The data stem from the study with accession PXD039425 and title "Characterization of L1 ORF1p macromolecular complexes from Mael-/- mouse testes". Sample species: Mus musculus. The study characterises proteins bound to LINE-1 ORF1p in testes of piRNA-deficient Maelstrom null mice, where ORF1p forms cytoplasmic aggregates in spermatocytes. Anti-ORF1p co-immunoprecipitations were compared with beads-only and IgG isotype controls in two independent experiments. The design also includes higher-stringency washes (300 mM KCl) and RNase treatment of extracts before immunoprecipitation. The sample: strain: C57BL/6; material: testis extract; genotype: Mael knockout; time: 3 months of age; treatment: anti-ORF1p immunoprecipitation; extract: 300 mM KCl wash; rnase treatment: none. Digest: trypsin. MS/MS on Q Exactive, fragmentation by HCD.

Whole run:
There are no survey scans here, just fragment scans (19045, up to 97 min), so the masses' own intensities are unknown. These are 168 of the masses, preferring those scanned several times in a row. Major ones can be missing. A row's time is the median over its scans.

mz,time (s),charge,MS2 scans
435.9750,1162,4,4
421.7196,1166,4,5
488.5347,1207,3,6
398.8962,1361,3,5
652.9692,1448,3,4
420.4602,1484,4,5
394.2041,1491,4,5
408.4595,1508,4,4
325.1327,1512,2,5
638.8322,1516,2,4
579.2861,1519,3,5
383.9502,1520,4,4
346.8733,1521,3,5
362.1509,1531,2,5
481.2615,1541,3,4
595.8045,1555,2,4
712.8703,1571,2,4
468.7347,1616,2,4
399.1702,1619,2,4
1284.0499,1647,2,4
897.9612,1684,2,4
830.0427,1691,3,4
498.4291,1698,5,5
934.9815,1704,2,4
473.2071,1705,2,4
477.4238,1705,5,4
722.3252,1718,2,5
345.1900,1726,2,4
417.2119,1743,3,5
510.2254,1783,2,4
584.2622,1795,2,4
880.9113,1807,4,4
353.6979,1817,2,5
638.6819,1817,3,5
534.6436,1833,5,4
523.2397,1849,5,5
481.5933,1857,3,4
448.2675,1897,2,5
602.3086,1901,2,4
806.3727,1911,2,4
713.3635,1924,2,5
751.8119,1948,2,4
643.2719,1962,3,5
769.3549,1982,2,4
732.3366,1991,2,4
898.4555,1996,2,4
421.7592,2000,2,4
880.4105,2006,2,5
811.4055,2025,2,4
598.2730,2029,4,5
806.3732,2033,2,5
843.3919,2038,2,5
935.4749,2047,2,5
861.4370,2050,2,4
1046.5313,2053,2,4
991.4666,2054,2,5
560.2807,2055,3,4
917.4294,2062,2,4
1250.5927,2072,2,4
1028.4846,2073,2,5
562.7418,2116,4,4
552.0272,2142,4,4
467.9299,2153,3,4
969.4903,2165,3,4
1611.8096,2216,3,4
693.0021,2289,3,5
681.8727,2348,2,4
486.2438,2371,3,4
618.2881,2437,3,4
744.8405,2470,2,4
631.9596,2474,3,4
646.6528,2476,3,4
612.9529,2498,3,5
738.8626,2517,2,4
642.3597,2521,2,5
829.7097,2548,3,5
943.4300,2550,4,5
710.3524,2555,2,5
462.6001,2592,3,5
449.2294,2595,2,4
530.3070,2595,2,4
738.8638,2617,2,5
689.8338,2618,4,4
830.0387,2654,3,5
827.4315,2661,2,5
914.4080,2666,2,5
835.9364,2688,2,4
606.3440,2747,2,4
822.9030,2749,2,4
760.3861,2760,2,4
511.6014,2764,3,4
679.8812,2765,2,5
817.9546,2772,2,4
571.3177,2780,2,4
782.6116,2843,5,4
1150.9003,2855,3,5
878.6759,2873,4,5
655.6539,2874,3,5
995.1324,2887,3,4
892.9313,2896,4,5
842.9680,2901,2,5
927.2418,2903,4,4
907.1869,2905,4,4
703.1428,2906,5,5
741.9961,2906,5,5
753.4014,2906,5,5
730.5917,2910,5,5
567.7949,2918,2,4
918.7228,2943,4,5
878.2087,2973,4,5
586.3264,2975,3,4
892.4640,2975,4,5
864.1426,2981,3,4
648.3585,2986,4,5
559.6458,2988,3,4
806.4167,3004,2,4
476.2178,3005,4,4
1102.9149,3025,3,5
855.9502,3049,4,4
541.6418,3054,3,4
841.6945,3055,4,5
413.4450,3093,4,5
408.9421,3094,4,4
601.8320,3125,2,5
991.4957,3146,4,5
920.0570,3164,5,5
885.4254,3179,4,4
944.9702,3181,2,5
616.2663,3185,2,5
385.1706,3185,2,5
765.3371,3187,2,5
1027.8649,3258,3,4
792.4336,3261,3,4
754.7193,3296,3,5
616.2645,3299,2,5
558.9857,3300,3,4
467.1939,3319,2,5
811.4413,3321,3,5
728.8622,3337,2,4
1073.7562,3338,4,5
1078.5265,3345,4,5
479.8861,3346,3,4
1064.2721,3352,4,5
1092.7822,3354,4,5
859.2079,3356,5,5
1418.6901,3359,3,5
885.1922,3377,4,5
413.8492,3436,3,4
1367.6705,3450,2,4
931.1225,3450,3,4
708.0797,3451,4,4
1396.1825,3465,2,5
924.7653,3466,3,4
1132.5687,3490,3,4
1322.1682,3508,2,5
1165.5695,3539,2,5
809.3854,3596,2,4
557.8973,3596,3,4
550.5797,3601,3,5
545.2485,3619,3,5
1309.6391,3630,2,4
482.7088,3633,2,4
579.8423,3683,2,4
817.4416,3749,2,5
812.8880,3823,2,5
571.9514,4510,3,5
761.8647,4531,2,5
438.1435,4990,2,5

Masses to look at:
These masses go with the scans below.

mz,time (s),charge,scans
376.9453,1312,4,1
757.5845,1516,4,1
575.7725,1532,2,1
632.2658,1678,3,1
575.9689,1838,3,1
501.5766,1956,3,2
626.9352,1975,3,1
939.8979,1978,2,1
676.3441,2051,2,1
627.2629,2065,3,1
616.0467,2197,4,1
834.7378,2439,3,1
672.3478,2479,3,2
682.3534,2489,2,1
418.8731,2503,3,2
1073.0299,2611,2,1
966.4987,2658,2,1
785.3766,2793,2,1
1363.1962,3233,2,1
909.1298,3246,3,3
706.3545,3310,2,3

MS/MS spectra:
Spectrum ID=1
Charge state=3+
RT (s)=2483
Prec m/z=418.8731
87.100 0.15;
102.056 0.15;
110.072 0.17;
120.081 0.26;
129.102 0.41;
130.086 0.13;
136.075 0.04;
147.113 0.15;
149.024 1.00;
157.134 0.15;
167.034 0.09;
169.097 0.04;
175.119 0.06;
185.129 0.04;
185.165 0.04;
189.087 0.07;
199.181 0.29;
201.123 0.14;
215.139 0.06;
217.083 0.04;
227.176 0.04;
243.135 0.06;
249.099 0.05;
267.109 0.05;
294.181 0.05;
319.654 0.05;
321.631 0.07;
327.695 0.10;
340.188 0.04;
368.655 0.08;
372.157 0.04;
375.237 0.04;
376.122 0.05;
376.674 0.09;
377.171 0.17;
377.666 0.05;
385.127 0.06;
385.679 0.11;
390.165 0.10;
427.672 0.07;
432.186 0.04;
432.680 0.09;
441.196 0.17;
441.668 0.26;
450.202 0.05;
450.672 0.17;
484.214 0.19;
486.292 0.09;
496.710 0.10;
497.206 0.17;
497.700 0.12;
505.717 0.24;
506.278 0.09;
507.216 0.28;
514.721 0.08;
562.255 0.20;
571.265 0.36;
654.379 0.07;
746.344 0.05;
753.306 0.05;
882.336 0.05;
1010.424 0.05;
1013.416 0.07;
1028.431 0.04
Matched peaks: 147.113 y1+ +K, 450.202 y7++, 1028.431 y8+ +E, 514.721 y8++, 571.265 y9++ +I, 227.176 b2+ +II, 129.102 y1-H2O+, 130.086 y1-NH3+, 441.196 y7-H2O++, 1010.424 y8-H2O+, 505.717 y8-H2O++, 562.255 y9-H2O++, 199.181 a2+, 102.056 imm. E, 120.081 imm. F
Ranked matches:
1) IIEENFPNIK plus a calcium ion in place of two protons (+37.947 Da), site not determined (confidence 20%)
2) IIEENFPNLK plus a calcium ion in place of two protons (+37.947 Da), site not determined (confidence 20%)
These differ only by I and L, which have the same mass.

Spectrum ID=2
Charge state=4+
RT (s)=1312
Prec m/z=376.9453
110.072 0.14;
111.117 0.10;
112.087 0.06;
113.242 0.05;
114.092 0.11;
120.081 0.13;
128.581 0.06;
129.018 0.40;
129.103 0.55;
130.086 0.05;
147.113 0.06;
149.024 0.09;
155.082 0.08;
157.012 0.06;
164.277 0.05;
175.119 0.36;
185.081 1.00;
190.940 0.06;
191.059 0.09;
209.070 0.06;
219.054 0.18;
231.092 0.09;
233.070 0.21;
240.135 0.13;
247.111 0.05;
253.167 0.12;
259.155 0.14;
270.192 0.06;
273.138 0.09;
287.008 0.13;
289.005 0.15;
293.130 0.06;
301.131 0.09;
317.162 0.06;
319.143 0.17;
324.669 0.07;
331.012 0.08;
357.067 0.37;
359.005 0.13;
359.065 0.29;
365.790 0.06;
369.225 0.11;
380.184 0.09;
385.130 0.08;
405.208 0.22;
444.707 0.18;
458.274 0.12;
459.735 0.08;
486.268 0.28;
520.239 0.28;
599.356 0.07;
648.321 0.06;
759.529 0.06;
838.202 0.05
Matched peaks: 175.119 y1+ +R, 405.208 y3+ +TE, 520.239 y4+ +D, 648.321 y5+ +K, 324.669 y5++, 270.192 b2+ +LR, 486.268 b4+ +SE, 599.356 b5+ +L, 380.184 y6-H2O++, 444.707 y7-H2O++, 253.167 b2-NH3+, 458.274 a4+, 112.087 imm. R-NH3
Ranked matches:
1) LRSELEEKDTER (confidence 99%)

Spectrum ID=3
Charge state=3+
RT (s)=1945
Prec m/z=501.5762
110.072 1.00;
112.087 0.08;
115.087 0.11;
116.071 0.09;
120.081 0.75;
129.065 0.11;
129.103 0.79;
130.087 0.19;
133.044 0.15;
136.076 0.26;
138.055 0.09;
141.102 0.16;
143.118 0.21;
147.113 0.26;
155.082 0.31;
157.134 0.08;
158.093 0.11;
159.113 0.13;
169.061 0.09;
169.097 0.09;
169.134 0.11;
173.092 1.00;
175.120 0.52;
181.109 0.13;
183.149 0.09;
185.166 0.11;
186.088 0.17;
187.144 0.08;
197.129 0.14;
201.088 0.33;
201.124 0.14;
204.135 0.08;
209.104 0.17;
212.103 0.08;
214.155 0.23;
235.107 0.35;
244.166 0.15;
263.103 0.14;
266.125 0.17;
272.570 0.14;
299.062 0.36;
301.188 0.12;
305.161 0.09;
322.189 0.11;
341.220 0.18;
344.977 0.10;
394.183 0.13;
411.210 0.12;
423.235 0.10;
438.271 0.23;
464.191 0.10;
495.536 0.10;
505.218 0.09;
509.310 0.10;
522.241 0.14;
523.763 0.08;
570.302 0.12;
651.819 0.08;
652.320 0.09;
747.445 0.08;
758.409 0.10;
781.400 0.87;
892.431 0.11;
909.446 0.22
Matched peaks: 175.120 y1+ +R, 322.189 y2+ +F, 423.235 y3+ +T, 570.302 y4+ +F, 781.400 y6+ +PN, 909.446 y7+ +Q, 523.763 y8++ +H, 651.819 y11++ +GQA, 201.088 b2+ +AE, 158.093 y1-NH3+, 305.161 y2-NH3+, 892.431 y7-NH3+, 173.092 a2+, 181.109 int. AH-CO, 186.088 int. GQ, 209.104 int. AH, 212.103 int. PN, 266.125 int. HQ, 394.183 int. GQAH, 110.072 imm. H, 112.087 imm. R-NH3, 120.081 imm. F, 652.320 y11++ iso1
Ranked matches:
1) AEGQAHQPNFTFR (confidence 99%)

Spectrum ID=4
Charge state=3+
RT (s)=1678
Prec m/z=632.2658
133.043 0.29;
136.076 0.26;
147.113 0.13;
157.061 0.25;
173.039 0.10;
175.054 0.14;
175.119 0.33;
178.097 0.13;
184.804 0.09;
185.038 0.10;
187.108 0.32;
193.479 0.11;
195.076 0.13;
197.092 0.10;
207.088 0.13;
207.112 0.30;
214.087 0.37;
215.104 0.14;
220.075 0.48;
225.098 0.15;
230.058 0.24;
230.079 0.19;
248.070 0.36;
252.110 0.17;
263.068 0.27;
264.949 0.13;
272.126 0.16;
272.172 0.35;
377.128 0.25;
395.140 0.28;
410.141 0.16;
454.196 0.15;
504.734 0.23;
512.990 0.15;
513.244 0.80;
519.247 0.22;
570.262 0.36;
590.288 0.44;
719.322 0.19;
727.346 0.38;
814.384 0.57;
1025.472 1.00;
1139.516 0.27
Matched peaks: 175.119 y1+ +R, 519.247 y4+ +EQS, 590.288 y5+ +A, 727.346 y6+ +H, 814.384 y7+ +S, 1025.472 y9+ +PN, 513.244 y9++, 1139.516 y10+ +N, 570.262 y10++, 248.070 b2+ +C[+57.0215]S, 395.140 b3+ +F, 504.734 y9-NH3++, 230.058 b2-H2O+, 377.128 b3-H2O+, 133.043 a1+, 220.075 a2+, 187.108 int. DV-CO, 207.088 int. SH-H2O, 215.104 int. DV, 225.098 int. SH, 263.068 int. M[+15.9949]D, 410.141 int. FM[+15.9949]D
Ranked matches:
1) C[+57.0215]SFM[+15.9949]DVNPNSHAEQSR (confidence 99%)

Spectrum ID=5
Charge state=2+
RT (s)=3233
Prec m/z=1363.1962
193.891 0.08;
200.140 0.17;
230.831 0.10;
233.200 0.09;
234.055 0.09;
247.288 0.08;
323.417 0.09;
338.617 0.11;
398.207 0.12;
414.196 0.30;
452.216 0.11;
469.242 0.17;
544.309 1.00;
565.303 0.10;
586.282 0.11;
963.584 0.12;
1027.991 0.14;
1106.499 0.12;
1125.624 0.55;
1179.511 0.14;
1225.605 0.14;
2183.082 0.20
Matched peaks: 544.309 y5+, 1125.624 y10+, 414.196 b4+, 1225.605 b12-H2O+, 200.140 a2+, 469.242 int. PENK
Ranked matches:
1) NIADLMTQAGVEELDPENKIPTAQK (confidence 60%)

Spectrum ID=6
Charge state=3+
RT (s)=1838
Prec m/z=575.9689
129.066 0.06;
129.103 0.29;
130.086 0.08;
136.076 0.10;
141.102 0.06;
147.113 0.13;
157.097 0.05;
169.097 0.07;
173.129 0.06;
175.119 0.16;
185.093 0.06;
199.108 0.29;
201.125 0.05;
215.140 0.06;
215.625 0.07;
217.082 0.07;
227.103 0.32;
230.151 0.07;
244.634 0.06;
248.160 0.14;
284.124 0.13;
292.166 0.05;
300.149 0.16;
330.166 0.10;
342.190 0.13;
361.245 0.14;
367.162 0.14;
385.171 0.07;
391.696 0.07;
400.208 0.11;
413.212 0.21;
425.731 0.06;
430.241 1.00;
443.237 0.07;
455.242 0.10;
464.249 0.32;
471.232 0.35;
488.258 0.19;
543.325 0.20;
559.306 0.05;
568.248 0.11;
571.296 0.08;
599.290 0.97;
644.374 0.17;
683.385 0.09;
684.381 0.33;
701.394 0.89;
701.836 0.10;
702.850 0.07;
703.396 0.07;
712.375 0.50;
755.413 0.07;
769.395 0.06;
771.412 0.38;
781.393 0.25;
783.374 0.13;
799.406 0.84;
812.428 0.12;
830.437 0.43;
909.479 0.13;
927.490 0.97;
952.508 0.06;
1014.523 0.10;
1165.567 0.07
Matched peaks: 175.119 y1+ +R, 430.241 y4+ +PAS, 215.625 y4++, 543.325 y5+ +L, 644.374 y6+ +T, 701.394 y7+ +G, 830.437 y8+ +E, 927.490 y9+ +P, 464.249 y9++, 1014.523 y10+ +S, 342.190 b2+ +[+57.0215]-RQ, 471.232 b3+ +E, 599.290 b4+ +Q, 300.149 b4++, 712.375 b5+ +L, 799.406 b6+ +S, 400.208 b6++, 413.212 y4-NH3+, 683.385 y7-H2O+, 812.428 y8-H2O+, 909.479 y9-H2O+, 455.242 y9-H2O++, 781.393 b6-H2O+, 391.696 b6-NH3++, 1165.567 b10-H2O+, 443.237 a3+, 571.296 a4+, 684.381 a5+, 771.412 a6+, 141.102 int. PA-CO, 157.097 int. SP-CO, 169.097 int. PA, 173.129 int. LS-CO, 185.093 int. SP, 199.108 int. PE-CO, 201.125 int. LS, 215.140 int. TL, 227.103 int. PE, 284.124 int. PEG, 385.171 int. PEGT
Ranked matches:
1) [+57.0215]-RQEQLSPEGTLPASR (confidence 70%)

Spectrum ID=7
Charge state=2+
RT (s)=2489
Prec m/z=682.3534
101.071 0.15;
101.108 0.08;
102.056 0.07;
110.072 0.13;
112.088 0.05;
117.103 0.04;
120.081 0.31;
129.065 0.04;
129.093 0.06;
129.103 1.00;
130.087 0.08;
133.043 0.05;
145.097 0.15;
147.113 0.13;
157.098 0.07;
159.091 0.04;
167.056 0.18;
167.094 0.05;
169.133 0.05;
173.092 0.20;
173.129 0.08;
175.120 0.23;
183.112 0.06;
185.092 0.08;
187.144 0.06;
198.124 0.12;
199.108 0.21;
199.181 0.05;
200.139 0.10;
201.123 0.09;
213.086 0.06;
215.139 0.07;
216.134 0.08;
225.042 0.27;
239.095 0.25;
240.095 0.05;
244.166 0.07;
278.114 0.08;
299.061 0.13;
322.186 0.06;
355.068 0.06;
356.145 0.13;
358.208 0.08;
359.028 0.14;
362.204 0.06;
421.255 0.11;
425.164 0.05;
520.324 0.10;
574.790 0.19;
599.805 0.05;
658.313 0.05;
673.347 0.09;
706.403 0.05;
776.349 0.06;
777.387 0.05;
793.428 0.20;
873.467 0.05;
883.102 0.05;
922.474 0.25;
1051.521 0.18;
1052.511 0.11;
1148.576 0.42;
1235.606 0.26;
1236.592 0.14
Matched peaks: 175.120 y1+ +R, 322.186 y2+ +F, 421.255 y3+ +V, 520.324 y4+ +V, 706.403 y5+ +W, 793.428 y6+ +S, 922.474 y7+ +E, 1051.521 y8+ +E, 1148.576 y9+ +P, 574.790 y9++, 1235.606 y10+ +S, 216.134 b2+ +KS, 198.124 b2-H2O+, 199.108 b2-NH3+, 101.108 a1+, 673.347 parent-H2O++, 356.145 int. PEE, 102.056 imm. E, 112.088 imm. R-NH3, 120.081 imm. F, 159.091 imm. W
Ranked matches:
1) KSPEESWVVFR (confidence 99%)

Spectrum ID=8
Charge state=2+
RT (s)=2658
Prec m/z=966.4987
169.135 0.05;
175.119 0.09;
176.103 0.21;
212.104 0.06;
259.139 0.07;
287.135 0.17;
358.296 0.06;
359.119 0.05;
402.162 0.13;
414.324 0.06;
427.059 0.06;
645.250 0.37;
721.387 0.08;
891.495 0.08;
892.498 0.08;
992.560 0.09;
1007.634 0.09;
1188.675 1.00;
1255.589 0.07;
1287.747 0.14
Matched peaks: 175.119 y1+ +R, 891.495 y8+, 992.560 y9+ +T, 1188.675 y11+ +PV, 1287.747 y12+ +V, 287.135 b2+ +[+57.0215]-TQ, 402.162 b3+ +D, 645.250 b5+ +QD, 259.139 a2+, 359.119 int. DQD, 892.498 y8+ iso1
Ranked matches:
1) [+57.0215]-TQDQDVPVTGYGQVVLR (confidence 40%)

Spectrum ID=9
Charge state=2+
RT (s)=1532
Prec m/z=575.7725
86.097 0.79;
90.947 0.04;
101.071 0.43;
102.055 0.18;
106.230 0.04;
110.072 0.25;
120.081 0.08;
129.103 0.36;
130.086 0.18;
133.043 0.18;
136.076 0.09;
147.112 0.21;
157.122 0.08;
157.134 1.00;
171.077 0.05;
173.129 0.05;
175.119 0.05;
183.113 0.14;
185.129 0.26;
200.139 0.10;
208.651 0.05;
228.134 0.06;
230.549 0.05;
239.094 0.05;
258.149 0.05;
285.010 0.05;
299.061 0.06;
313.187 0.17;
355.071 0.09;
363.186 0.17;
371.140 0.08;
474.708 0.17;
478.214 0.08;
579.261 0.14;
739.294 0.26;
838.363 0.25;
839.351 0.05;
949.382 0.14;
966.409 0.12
Matched peaks: 147.112 y1+ +K, 363.186 y3+ +SE, 478.214 y4+ +D, 579.261 y5+ +T, 739.294 y6+ +C[+57.0215], 838.363 y7+ +V, 966.409 y8+ +Q, 185.129 b2+ +AI, 313.187 b3+ +Q, 129.103 y1-H2O+, 130.086 y1-NH3+, 258.149 y2-H2O+, 949.382 y8-NH3+, 474.708 y8-H2O++, 157.134 a2+, 200.139 int. QV-CO, 228.134 int. QV, 86.097 imm. L/I, 101.071 imm. Q, 102.055 imm. E, 133.043 imm. C(cam)
Ranked matches:
1) AIQVC[+57.0215]TDSEK (confidence 99%)

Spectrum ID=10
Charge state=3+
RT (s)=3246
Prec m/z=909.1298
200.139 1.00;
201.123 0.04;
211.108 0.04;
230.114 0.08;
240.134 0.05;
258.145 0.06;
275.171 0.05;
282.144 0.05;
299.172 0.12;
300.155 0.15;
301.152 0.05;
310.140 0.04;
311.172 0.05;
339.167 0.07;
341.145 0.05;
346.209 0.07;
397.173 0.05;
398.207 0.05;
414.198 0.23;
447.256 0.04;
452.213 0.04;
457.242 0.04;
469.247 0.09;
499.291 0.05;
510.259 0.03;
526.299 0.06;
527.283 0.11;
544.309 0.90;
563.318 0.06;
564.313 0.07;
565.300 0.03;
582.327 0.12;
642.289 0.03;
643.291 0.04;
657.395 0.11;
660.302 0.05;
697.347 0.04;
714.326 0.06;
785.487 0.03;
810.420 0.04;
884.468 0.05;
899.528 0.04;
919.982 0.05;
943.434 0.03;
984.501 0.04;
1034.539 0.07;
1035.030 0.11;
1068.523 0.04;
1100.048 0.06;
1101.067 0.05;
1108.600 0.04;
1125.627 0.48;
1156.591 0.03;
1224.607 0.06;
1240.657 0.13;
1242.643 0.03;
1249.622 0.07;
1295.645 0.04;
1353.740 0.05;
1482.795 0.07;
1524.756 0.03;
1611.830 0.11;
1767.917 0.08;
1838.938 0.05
Matched peaks: 275.171 y2+ +QK, 346.209 y3+ +A, 447.256 y4+ +T, 544.309 y5+ +P, 657.395 y6+ +I, 785.487 y7+ +K, 899.528 y8+ +N, 1125.627 y10+ +PE, 563.318 y10++, 1240.657 y11+ +D, 1353.740 y12+ +L, 1482.795 y13+ +E, 1611.830 y14+ +E, 1767.917 y16+ +GV, 884.468 y16++, 1838.938 y17+ +A, 919.982 y17++, 1034.539 y19++ +TQ, 1100.048 y20++ +M, 1156.591 y21++ +L, 1249.622 y23++ +AD, 299.172 b3+ +NIA, 414.198 b4+ +D, 527.283 b5+ +L, 258.145 y2-NH3+, 526.299 y5-H2O+, 1108.600 y10-NH3+, 211.108 b2-NH3+, 282.144 b3-NH3+, 397.173 b4-NH3+, 510.259 b5-NH3+, 200.139 a2+, 499.291 a5+, 230.114 int. TQ, 300.155 int. IAD, 301.152 int. TQA, 341.145 int. PEN, 398.207 int. PTAQ, 582.327 int. PENKI
Ranked matches:
1) NIADLMTQAGVEELDPENKIPTAQK (confidence 99%)

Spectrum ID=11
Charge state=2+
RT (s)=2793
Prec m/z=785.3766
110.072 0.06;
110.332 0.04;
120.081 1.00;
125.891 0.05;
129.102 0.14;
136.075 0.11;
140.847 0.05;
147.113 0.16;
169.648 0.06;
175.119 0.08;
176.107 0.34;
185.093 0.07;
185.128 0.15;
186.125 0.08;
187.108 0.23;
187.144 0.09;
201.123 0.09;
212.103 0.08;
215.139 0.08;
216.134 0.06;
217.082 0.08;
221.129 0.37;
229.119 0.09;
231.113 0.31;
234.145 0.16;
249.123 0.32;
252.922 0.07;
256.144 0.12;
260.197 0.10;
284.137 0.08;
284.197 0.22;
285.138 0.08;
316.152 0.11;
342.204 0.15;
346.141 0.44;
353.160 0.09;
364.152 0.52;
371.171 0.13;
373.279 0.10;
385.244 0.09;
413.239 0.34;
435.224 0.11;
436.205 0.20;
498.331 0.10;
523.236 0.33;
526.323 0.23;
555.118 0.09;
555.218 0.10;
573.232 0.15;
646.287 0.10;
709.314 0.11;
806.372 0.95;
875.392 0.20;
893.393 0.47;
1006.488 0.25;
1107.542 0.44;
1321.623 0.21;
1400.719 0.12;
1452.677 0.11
Matched peaks: 147.113 y1+ +K, 234.145 y2+ +S, 436.205 y4+ +SD, 523.236 y5+ +S, 709.314 y6+ +W, 806.372 y7+ +P, 893.393 y8+ +S, 1006.488 y9+ +L, 1107.542 y10+ +T, 1321.623 y12+ +DV, 249.123 b2+ +FT, 364.152 b3+ +D, 129.102 y1-H2O+, 216.134 y2-H2O+, 875.392 y8-H2O+, 231.113 b2-H2O+, 346.141 b3-H2O+, 221.129 a2+, 185.093 int. SP, 187.144 int. TL-CO, 201.123 int. VT, 215.139 int. TL, 217.082 int. TD, 316.152 int. TDV, 353.160 int. SPW-H2O, 371.171 int. SPW, 573.232 int. PWSSD, 120.081 imm. F
Ranked matches:
1) FTDVTLSPWSSDSK (confidence 99%)

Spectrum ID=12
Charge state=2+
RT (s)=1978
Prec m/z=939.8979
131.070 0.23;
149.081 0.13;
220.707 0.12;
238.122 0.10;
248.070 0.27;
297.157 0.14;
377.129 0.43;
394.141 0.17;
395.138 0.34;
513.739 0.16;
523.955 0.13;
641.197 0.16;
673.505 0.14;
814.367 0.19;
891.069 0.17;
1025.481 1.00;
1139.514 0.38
Relative to scan 4, this peptide measures about 15.99 Da lighter. Recurring here: scan 4's b2+, b3+, y7+, y9+ and y10+.
Matched peaks: 814.367 y7+, 1025.481 y9+ +PN, 1139.514 y10+ +N, 248.070 b2+ +C[+57.0215]S, 395.138 b3+ +F, 641.197 b5+ +MD, 377.129 b3-H2O+, 394.141 int. FMD
Ranked matches:
1) C[+57.0215]SFMDVNPNSHAEQSR (confidence 90%)

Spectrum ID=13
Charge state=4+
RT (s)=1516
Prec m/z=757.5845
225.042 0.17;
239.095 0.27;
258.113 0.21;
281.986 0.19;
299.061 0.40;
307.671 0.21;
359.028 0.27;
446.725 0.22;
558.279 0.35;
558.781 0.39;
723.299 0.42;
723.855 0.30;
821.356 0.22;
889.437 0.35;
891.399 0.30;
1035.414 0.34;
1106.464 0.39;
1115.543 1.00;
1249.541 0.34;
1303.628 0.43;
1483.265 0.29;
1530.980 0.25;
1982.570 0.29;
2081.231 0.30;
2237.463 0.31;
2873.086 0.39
Matched peaks: 889.437 y8+, 1115.543 y10+ +PE, 558.279 y10++, 1303.628 y12+ +ST, 1035.414 b9+, 1106.464 b10+ +A, 258.113 b3-H2O+, 558.781 y10++ iso1
Ranked matches:
1) SSTEDRTEEAAAC[+57.0215]SSAASTPEGNKQGTER (confidence 60%)

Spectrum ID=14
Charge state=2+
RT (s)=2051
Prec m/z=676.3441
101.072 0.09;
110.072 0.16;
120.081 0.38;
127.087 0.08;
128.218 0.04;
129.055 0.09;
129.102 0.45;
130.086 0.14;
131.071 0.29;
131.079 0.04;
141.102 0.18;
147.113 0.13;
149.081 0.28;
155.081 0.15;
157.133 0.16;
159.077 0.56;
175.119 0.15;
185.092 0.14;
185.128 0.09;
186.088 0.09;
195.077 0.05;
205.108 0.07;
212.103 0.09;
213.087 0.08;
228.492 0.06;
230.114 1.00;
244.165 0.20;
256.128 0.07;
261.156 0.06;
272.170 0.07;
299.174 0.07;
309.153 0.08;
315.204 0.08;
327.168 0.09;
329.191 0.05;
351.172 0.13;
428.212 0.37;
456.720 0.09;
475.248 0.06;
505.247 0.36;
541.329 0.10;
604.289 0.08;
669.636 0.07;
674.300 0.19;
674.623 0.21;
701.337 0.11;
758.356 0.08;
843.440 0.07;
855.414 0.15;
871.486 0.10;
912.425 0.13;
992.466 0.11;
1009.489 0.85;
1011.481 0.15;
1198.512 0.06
Matched peaks: 175.119 y1+ +R, 272.170 y2+ +P, 604.289 y5+ +MSN, 701.337 y6+ +P, 758.356 y7+ +G, 855.414 y8+ +P, 428.212 y8++, 912.425 y9+ +G, 456.720 y9++, 1009.489 y10+ +P, 505.247 y10++, 159.077 b2+ +TG, 230.114 b3+ +A, 992.466 y10-NH3+, 212.103 b3-H2O+, 131.079 a2+, 127.087 int. PG-CO, 155.081 int. PG, 157.133 int. AL-CO, 185.128 int. AL, 309.153 int. PGPG
Ranked matches:
1) TGALPGPGPMSNPR (confidence 99%)

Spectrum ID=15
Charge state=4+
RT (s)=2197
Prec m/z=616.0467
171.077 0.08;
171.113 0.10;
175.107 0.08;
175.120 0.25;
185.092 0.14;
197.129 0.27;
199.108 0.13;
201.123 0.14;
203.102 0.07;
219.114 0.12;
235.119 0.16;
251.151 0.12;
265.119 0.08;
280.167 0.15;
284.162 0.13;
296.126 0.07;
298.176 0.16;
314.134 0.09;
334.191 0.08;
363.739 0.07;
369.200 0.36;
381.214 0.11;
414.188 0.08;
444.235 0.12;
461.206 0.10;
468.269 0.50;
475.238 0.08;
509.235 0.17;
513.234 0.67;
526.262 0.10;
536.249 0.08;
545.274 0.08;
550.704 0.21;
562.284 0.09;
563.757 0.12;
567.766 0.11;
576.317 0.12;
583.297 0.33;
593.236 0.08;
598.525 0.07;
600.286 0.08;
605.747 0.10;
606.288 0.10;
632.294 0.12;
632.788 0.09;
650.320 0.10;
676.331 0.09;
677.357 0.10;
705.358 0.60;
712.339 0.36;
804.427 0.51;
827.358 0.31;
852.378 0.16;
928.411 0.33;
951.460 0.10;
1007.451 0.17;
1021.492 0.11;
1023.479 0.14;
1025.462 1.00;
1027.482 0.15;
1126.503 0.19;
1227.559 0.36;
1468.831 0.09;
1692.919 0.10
Matched peaks: 175.120 y1+ +R, 369.200 y3+ +GH, 468.269 y4+ +V, 583.297 y5+ +D, 712.339 y6+ +E, 827.358 y7+ +D, 414.188 y7++, 928.411 y8+ +T, 1025.462 y9+ +P, 513.234 y9++, 1126.503 y10+ +T, 563.757 y10++, 1227.559 y11+ +T, 475.238 y13+++ +PV, 197.129 b2+ +VP, 334.191 b3+ +H, 576.317 b5+ +LE, 705.358 b6+ +E, 804.427 b7+ +V, 951.460 b8+ +M[+15.9949], 1007.451 y9-H2O+, 171.113 int. TP-CO, 175.107 int. TT-CO, 185.092 int. SP, 199.108 int. TP, 201.123 int. VT, 203.102 int. TT, 235.119 int. PH, 251.151 int. HL, 280.167 int. PVT-H2O, 284.162 int. SPV, 296.126 int. PTD-H2O, 298.176 int. PVT, 314.134 int. PTD, 509.235 int. HLEE, 606.288 int. PHLEE
Ranked matches:
1) VPHLEEVM[+15.9949]SPVTTPTDEDVGHR (confidence 99%)

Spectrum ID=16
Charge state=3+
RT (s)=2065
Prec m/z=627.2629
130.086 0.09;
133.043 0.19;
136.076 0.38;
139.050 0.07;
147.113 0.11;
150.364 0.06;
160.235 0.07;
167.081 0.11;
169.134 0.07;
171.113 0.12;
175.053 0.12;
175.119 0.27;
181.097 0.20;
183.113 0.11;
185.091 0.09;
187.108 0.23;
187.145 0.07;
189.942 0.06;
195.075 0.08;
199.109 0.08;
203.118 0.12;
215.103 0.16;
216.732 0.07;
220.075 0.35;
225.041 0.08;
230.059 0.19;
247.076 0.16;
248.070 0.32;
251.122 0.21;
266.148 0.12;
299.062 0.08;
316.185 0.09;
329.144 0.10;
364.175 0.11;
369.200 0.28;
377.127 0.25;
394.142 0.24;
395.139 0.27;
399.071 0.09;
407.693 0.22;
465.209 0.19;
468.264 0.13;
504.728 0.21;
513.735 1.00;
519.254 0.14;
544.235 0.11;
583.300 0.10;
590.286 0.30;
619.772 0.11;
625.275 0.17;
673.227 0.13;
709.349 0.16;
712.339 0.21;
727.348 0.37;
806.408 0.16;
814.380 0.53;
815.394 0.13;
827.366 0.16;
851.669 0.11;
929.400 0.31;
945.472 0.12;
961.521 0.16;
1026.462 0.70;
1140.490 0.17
Relative to scan 12, this peptide measures about 0.99 Da heavier. Recurring here: that scan's b2+, b3+ and y7+. Shifted by that mass: scan 12's y9+ to 1026.462, y10+ to 1140.490.
Matched peaks: 175.119 y1+ +R, 519.254 y4+ +EQS, 590.286 y5+ +A, 727.348 y6+ +H, 364.175 y6++, 814.380 y7+ +S, 407.693 y7++, 929.400 y8+ +N[+0.9840], 465.209 y8++, 1026.462 y9+ +P, 513.735 y9++, 1140.490 y10+ +N, 248.070 b2+ +C[+57.0215]S, 395.139 b3+ +F, 251.122 y4-H2O++, 504.728 y9-H2O++, 230.059 b2-H2O+, 377.127 b3-H2O+, 133.043 a1+, 220.075 a2+, 187.108 int. DV-CO, 215.103 int. DV, 247.076 int. MD, 329.144 int. DVN, 394.142 int. FMD
Ranked matches:
1) C[+57.0215]SFMDVNPN[+0.9840]SHAEQSR (confidence 99%)

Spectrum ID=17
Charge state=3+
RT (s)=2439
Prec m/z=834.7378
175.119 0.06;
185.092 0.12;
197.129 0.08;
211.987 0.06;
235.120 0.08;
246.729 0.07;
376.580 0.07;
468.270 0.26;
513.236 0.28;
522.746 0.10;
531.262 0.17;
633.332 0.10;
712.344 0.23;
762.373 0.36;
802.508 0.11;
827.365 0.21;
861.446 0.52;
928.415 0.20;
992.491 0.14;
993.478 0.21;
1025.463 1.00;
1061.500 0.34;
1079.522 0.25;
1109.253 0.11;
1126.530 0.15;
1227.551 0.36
Matched peaks: 175.119 y1+ +R, 468.270 y4+ +VGH, 712.344 y6+ +ED, 827.365 y7+ +D, 928.415 y8+ +T, 1025.463 y9+ +P, 513.236 y9++, 1126.530 y10+ +T, 1227.551 y11+ +T, 197.129 b2+ +VP, 633.332 b5+ +H[+57.0215]LE, 762.373 b6+ +E, 861.446 b7+ +V, 992.491 b8+ +M, 1079.522 b9+ +S, 1061.500 b9-H2O+, 531.262 b9-H2O++, 185.092 int. SP
Ranked matches:
1) VPH[+57.0215]LEEVMSPVTTPTDEDVGHR (confidence 30%)
2) [+57.0215]-VPHLEEVMSPVTTPTDEDVGHR (confidence 25%)
3) VPHLE[+57.0215]EVMSPVTTPTDEDVGHR (confidence 10%)
The peaks do not settle the modification site.

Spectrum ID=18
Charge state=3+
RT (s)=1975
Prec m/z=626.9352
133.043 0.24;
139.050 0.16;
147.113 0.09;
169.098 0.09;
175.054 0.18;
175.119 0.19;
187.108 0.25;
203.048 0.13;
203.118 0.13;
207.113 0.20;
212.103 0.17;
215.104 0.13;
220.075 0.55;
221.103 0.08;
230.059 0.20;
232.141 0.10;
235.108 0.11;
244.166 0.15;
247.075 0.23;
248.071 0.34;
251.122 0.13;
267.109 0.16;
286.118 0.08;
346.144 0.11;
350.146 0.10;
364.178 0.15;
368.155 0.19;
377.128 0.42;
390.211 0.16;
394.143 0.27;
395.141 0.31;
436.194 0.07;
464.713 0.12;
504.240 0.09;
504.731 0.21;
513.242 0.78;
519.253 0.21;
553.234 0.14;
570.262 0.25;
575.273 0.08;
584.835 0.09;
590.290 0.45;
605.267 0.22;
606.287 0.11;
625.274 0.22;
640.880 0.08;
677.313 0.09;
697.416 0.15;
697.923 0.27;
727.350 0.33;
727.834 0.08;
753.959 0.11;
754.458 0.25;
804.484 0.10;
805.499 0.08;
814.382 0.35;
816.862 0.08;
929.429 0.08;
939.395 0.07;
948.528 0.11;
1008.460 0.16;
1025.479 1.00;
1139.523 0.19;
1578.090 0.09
The same neutral mass as scan 12, in a different charge state and at about the same time. Shared peaks include that scan's b2+, b3+, y7+, y9+ and y10+.
Matched peaks: 175.119 y1+ +R, 390.211 y3+ +QS, 519.253 y4+ +E, 590.290 y5+ +A, 727.350 y6+ +H, 364.178 y6++, 814.382 y7+ +S, 464.713 y8++ +N, 1025.479 y9+ +P, 513.242 y9++, 1139.523 y10+ +N, 570.262 y10++, 677.313 y12++ +DV, 248.071 b2+ +C[+57.0215]S, 395.141 b3+ +F, 251.122 y4-H2O++, 1008.460 y9-NH3+, 504.240 y9-H2O++, 504.731 y9-NH3++, 230.059 b2-H2O+, 377.128 b3-H2O+, 133.043 a1+, 220.075 a2+, 187.108 int. DV-CO, 207.113 int. SF-CO, 212.103 int. NP, 215.104 int. DV, 235.108 int. SF, 247.075 int. MD, 346.144 int. MDV, 394.143 int. FMD, 436.194 int. PNSH
Ranked matches:
1) C[+57.0215]SFMDVNPNSHAEQSR (confidence 99%)

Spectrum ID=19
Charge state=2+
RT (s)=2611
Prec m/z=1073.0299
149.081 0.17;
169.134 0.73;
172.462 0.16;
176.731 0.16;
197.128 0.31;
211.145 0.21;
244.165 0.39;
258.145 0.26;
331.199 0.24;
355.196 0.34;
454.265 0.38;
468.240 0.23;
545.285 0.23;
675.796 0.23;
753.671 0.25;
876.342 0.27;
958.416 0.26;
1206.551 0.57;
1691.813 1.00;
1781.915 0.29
Matched peaks: 244.165 y2+ +PK, 331.199 y3+ +S, 545.285 y5+ +DV, 1206.551 y12+, 1691.813 y17+, 258.145 b3+ +SGL, 355.196 b4+ +P, 454.265 b5+ +V, 169.134 int. PV-CO, 197.128 int. PV, 211.145 int. LP
Ranked matches:
1) SGLPVPSTSISSATAEDDVSPK (confidence 90%)

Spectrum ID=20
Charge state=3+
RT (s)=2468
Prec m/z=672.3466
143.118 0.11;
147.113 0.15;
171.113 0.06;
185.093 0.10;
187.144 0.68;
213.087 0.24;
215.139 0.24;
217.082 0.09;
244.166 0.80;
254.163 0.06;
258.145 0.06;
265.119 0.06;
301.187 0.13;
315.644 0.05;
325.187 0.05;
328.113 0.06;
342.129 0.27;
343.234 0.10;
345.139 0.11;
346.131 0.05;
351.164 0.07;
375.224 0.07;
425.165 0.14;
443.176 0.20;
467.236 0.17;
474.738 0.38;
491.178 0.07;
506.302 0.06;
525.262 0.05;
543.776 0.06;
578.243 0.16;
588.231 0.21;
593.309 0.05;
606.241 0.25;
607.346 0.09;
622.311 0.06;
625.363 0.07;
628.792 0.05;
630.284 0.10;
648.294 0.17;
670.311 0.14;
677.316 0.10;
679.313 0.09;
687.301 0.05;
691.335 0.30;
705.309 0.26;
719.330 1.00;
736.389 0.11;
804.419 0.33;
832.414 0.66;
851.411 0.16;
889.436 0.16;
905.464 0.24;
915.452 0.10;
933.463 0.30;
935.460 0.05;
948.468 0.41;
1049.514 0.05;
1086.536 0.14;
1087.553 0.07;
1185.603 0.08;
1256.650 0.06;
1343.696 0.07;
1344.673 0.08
Matched peaks: 147.113 y1+ +K, 375.224 y3+ +VE, 1086.536 y10+, 543.776 y10++, 1185.603 y11+ +V, 593.309 y11++, 1256.650 y12+ +A, 215.139 b2+ +TL, 258.145 y2-H2O+, 187.144 a2+
Ranked matches:
1) TLSEQLSAVTSSHAVEVEK (confidence 90%)

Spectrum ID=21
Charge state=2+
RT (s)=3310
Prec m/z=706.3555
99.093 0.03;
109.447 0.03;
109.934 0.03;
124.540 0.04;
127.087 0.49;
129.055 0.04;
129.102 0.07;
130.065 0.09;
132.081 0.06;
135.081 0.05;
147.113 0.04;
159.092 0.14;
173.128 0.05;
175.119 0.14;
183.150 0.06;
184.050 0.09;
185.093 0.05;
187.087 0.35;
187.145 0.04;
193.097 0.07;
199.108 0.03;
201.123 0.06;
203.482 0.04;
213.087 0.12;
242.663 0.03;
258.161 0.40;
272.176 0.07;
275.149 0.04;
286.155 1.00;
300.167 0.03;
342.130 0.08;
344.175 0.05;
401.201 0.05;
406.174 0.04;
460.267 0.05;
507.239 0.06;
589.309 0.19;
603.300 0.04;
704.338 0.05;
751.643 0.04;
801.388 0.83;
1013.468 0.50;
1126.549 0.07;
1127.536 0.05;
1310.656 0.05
Matched peaks: 175.119 y1+ +R, 460.267 y3+ +VW, 589.309 y4+ +E, 704.338 y5+ +D, 801.388 y6+ +P, 401.201 y6++, 1013.468 y8+ +PD, 507.239 y8++, 1126.549 y9+ +I, 286.155 b2+ +VW, 344.175 y2-NH3+, 258.161 a2+, 185.093 int. PD-CO, 213.087 int. PD, 342.130 int. PDE, 159.092 imm. W
Ranked matches:
1) VWIPDPDEVWR (confidence 99%)

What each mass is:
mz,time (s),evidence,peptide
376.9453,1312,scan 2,LRSELEEKDTER
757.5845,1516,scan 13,SSTEDRTEEAAAC[+57.0215]SSAASTPEGNKQGTER (uncertain)
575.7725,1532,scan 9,AIQVC[+57.0215]TDSEK
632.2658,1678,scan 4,C[+57.0215]SFM[+15.9949]DVNPNSHAEQSR
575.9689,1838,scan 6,[+57.0215]-RQEQLSPEGTLPASR (uncertain)
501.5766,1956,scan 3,AEGQAHQPNFTFR
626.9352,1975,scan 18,C[+57.0215]SFMDVNPNSHAEQSR
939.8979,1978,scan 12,C[+57.0215]SFMDVNPNSHAEQSR
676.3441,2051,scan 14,TGALPGPGPMSNPR
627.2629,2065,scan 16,C[+57.0215]SFMDVNPN[+0.9840]SHAEQSR
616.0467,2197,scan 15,VPHLEEVM[+15.9949]SPVTTPTDEDVGHR
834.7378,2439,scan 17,VPH[+57.0215]LEEVMSPVTTPTDEDVGHR (only a guess)
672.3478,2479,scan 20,TLSEQLSAVTSSHAVEVEK
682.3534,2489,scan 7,KSPEESWVVFR
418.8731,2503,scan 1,IIEENFPNIK with a calcium ion in place of two protons (+37.947 Da) (unlocalised) (only a guess)
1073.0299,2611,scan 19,SGLPVPSTSISSATAEDDVSPK
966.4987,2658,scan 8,[+57.0215]-TQDQDVPVTGYGQVVLR (only a guess)
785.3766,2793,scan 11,FTDVTLSPWSSDSK
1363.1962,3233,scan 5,NIADLMTQAGVEELDPENKIPTAQK (uncertain)
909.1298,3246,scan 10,NIADLMTQAGVEELDPENKIPTAQK
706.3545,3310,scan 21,VWIPDPDEVWR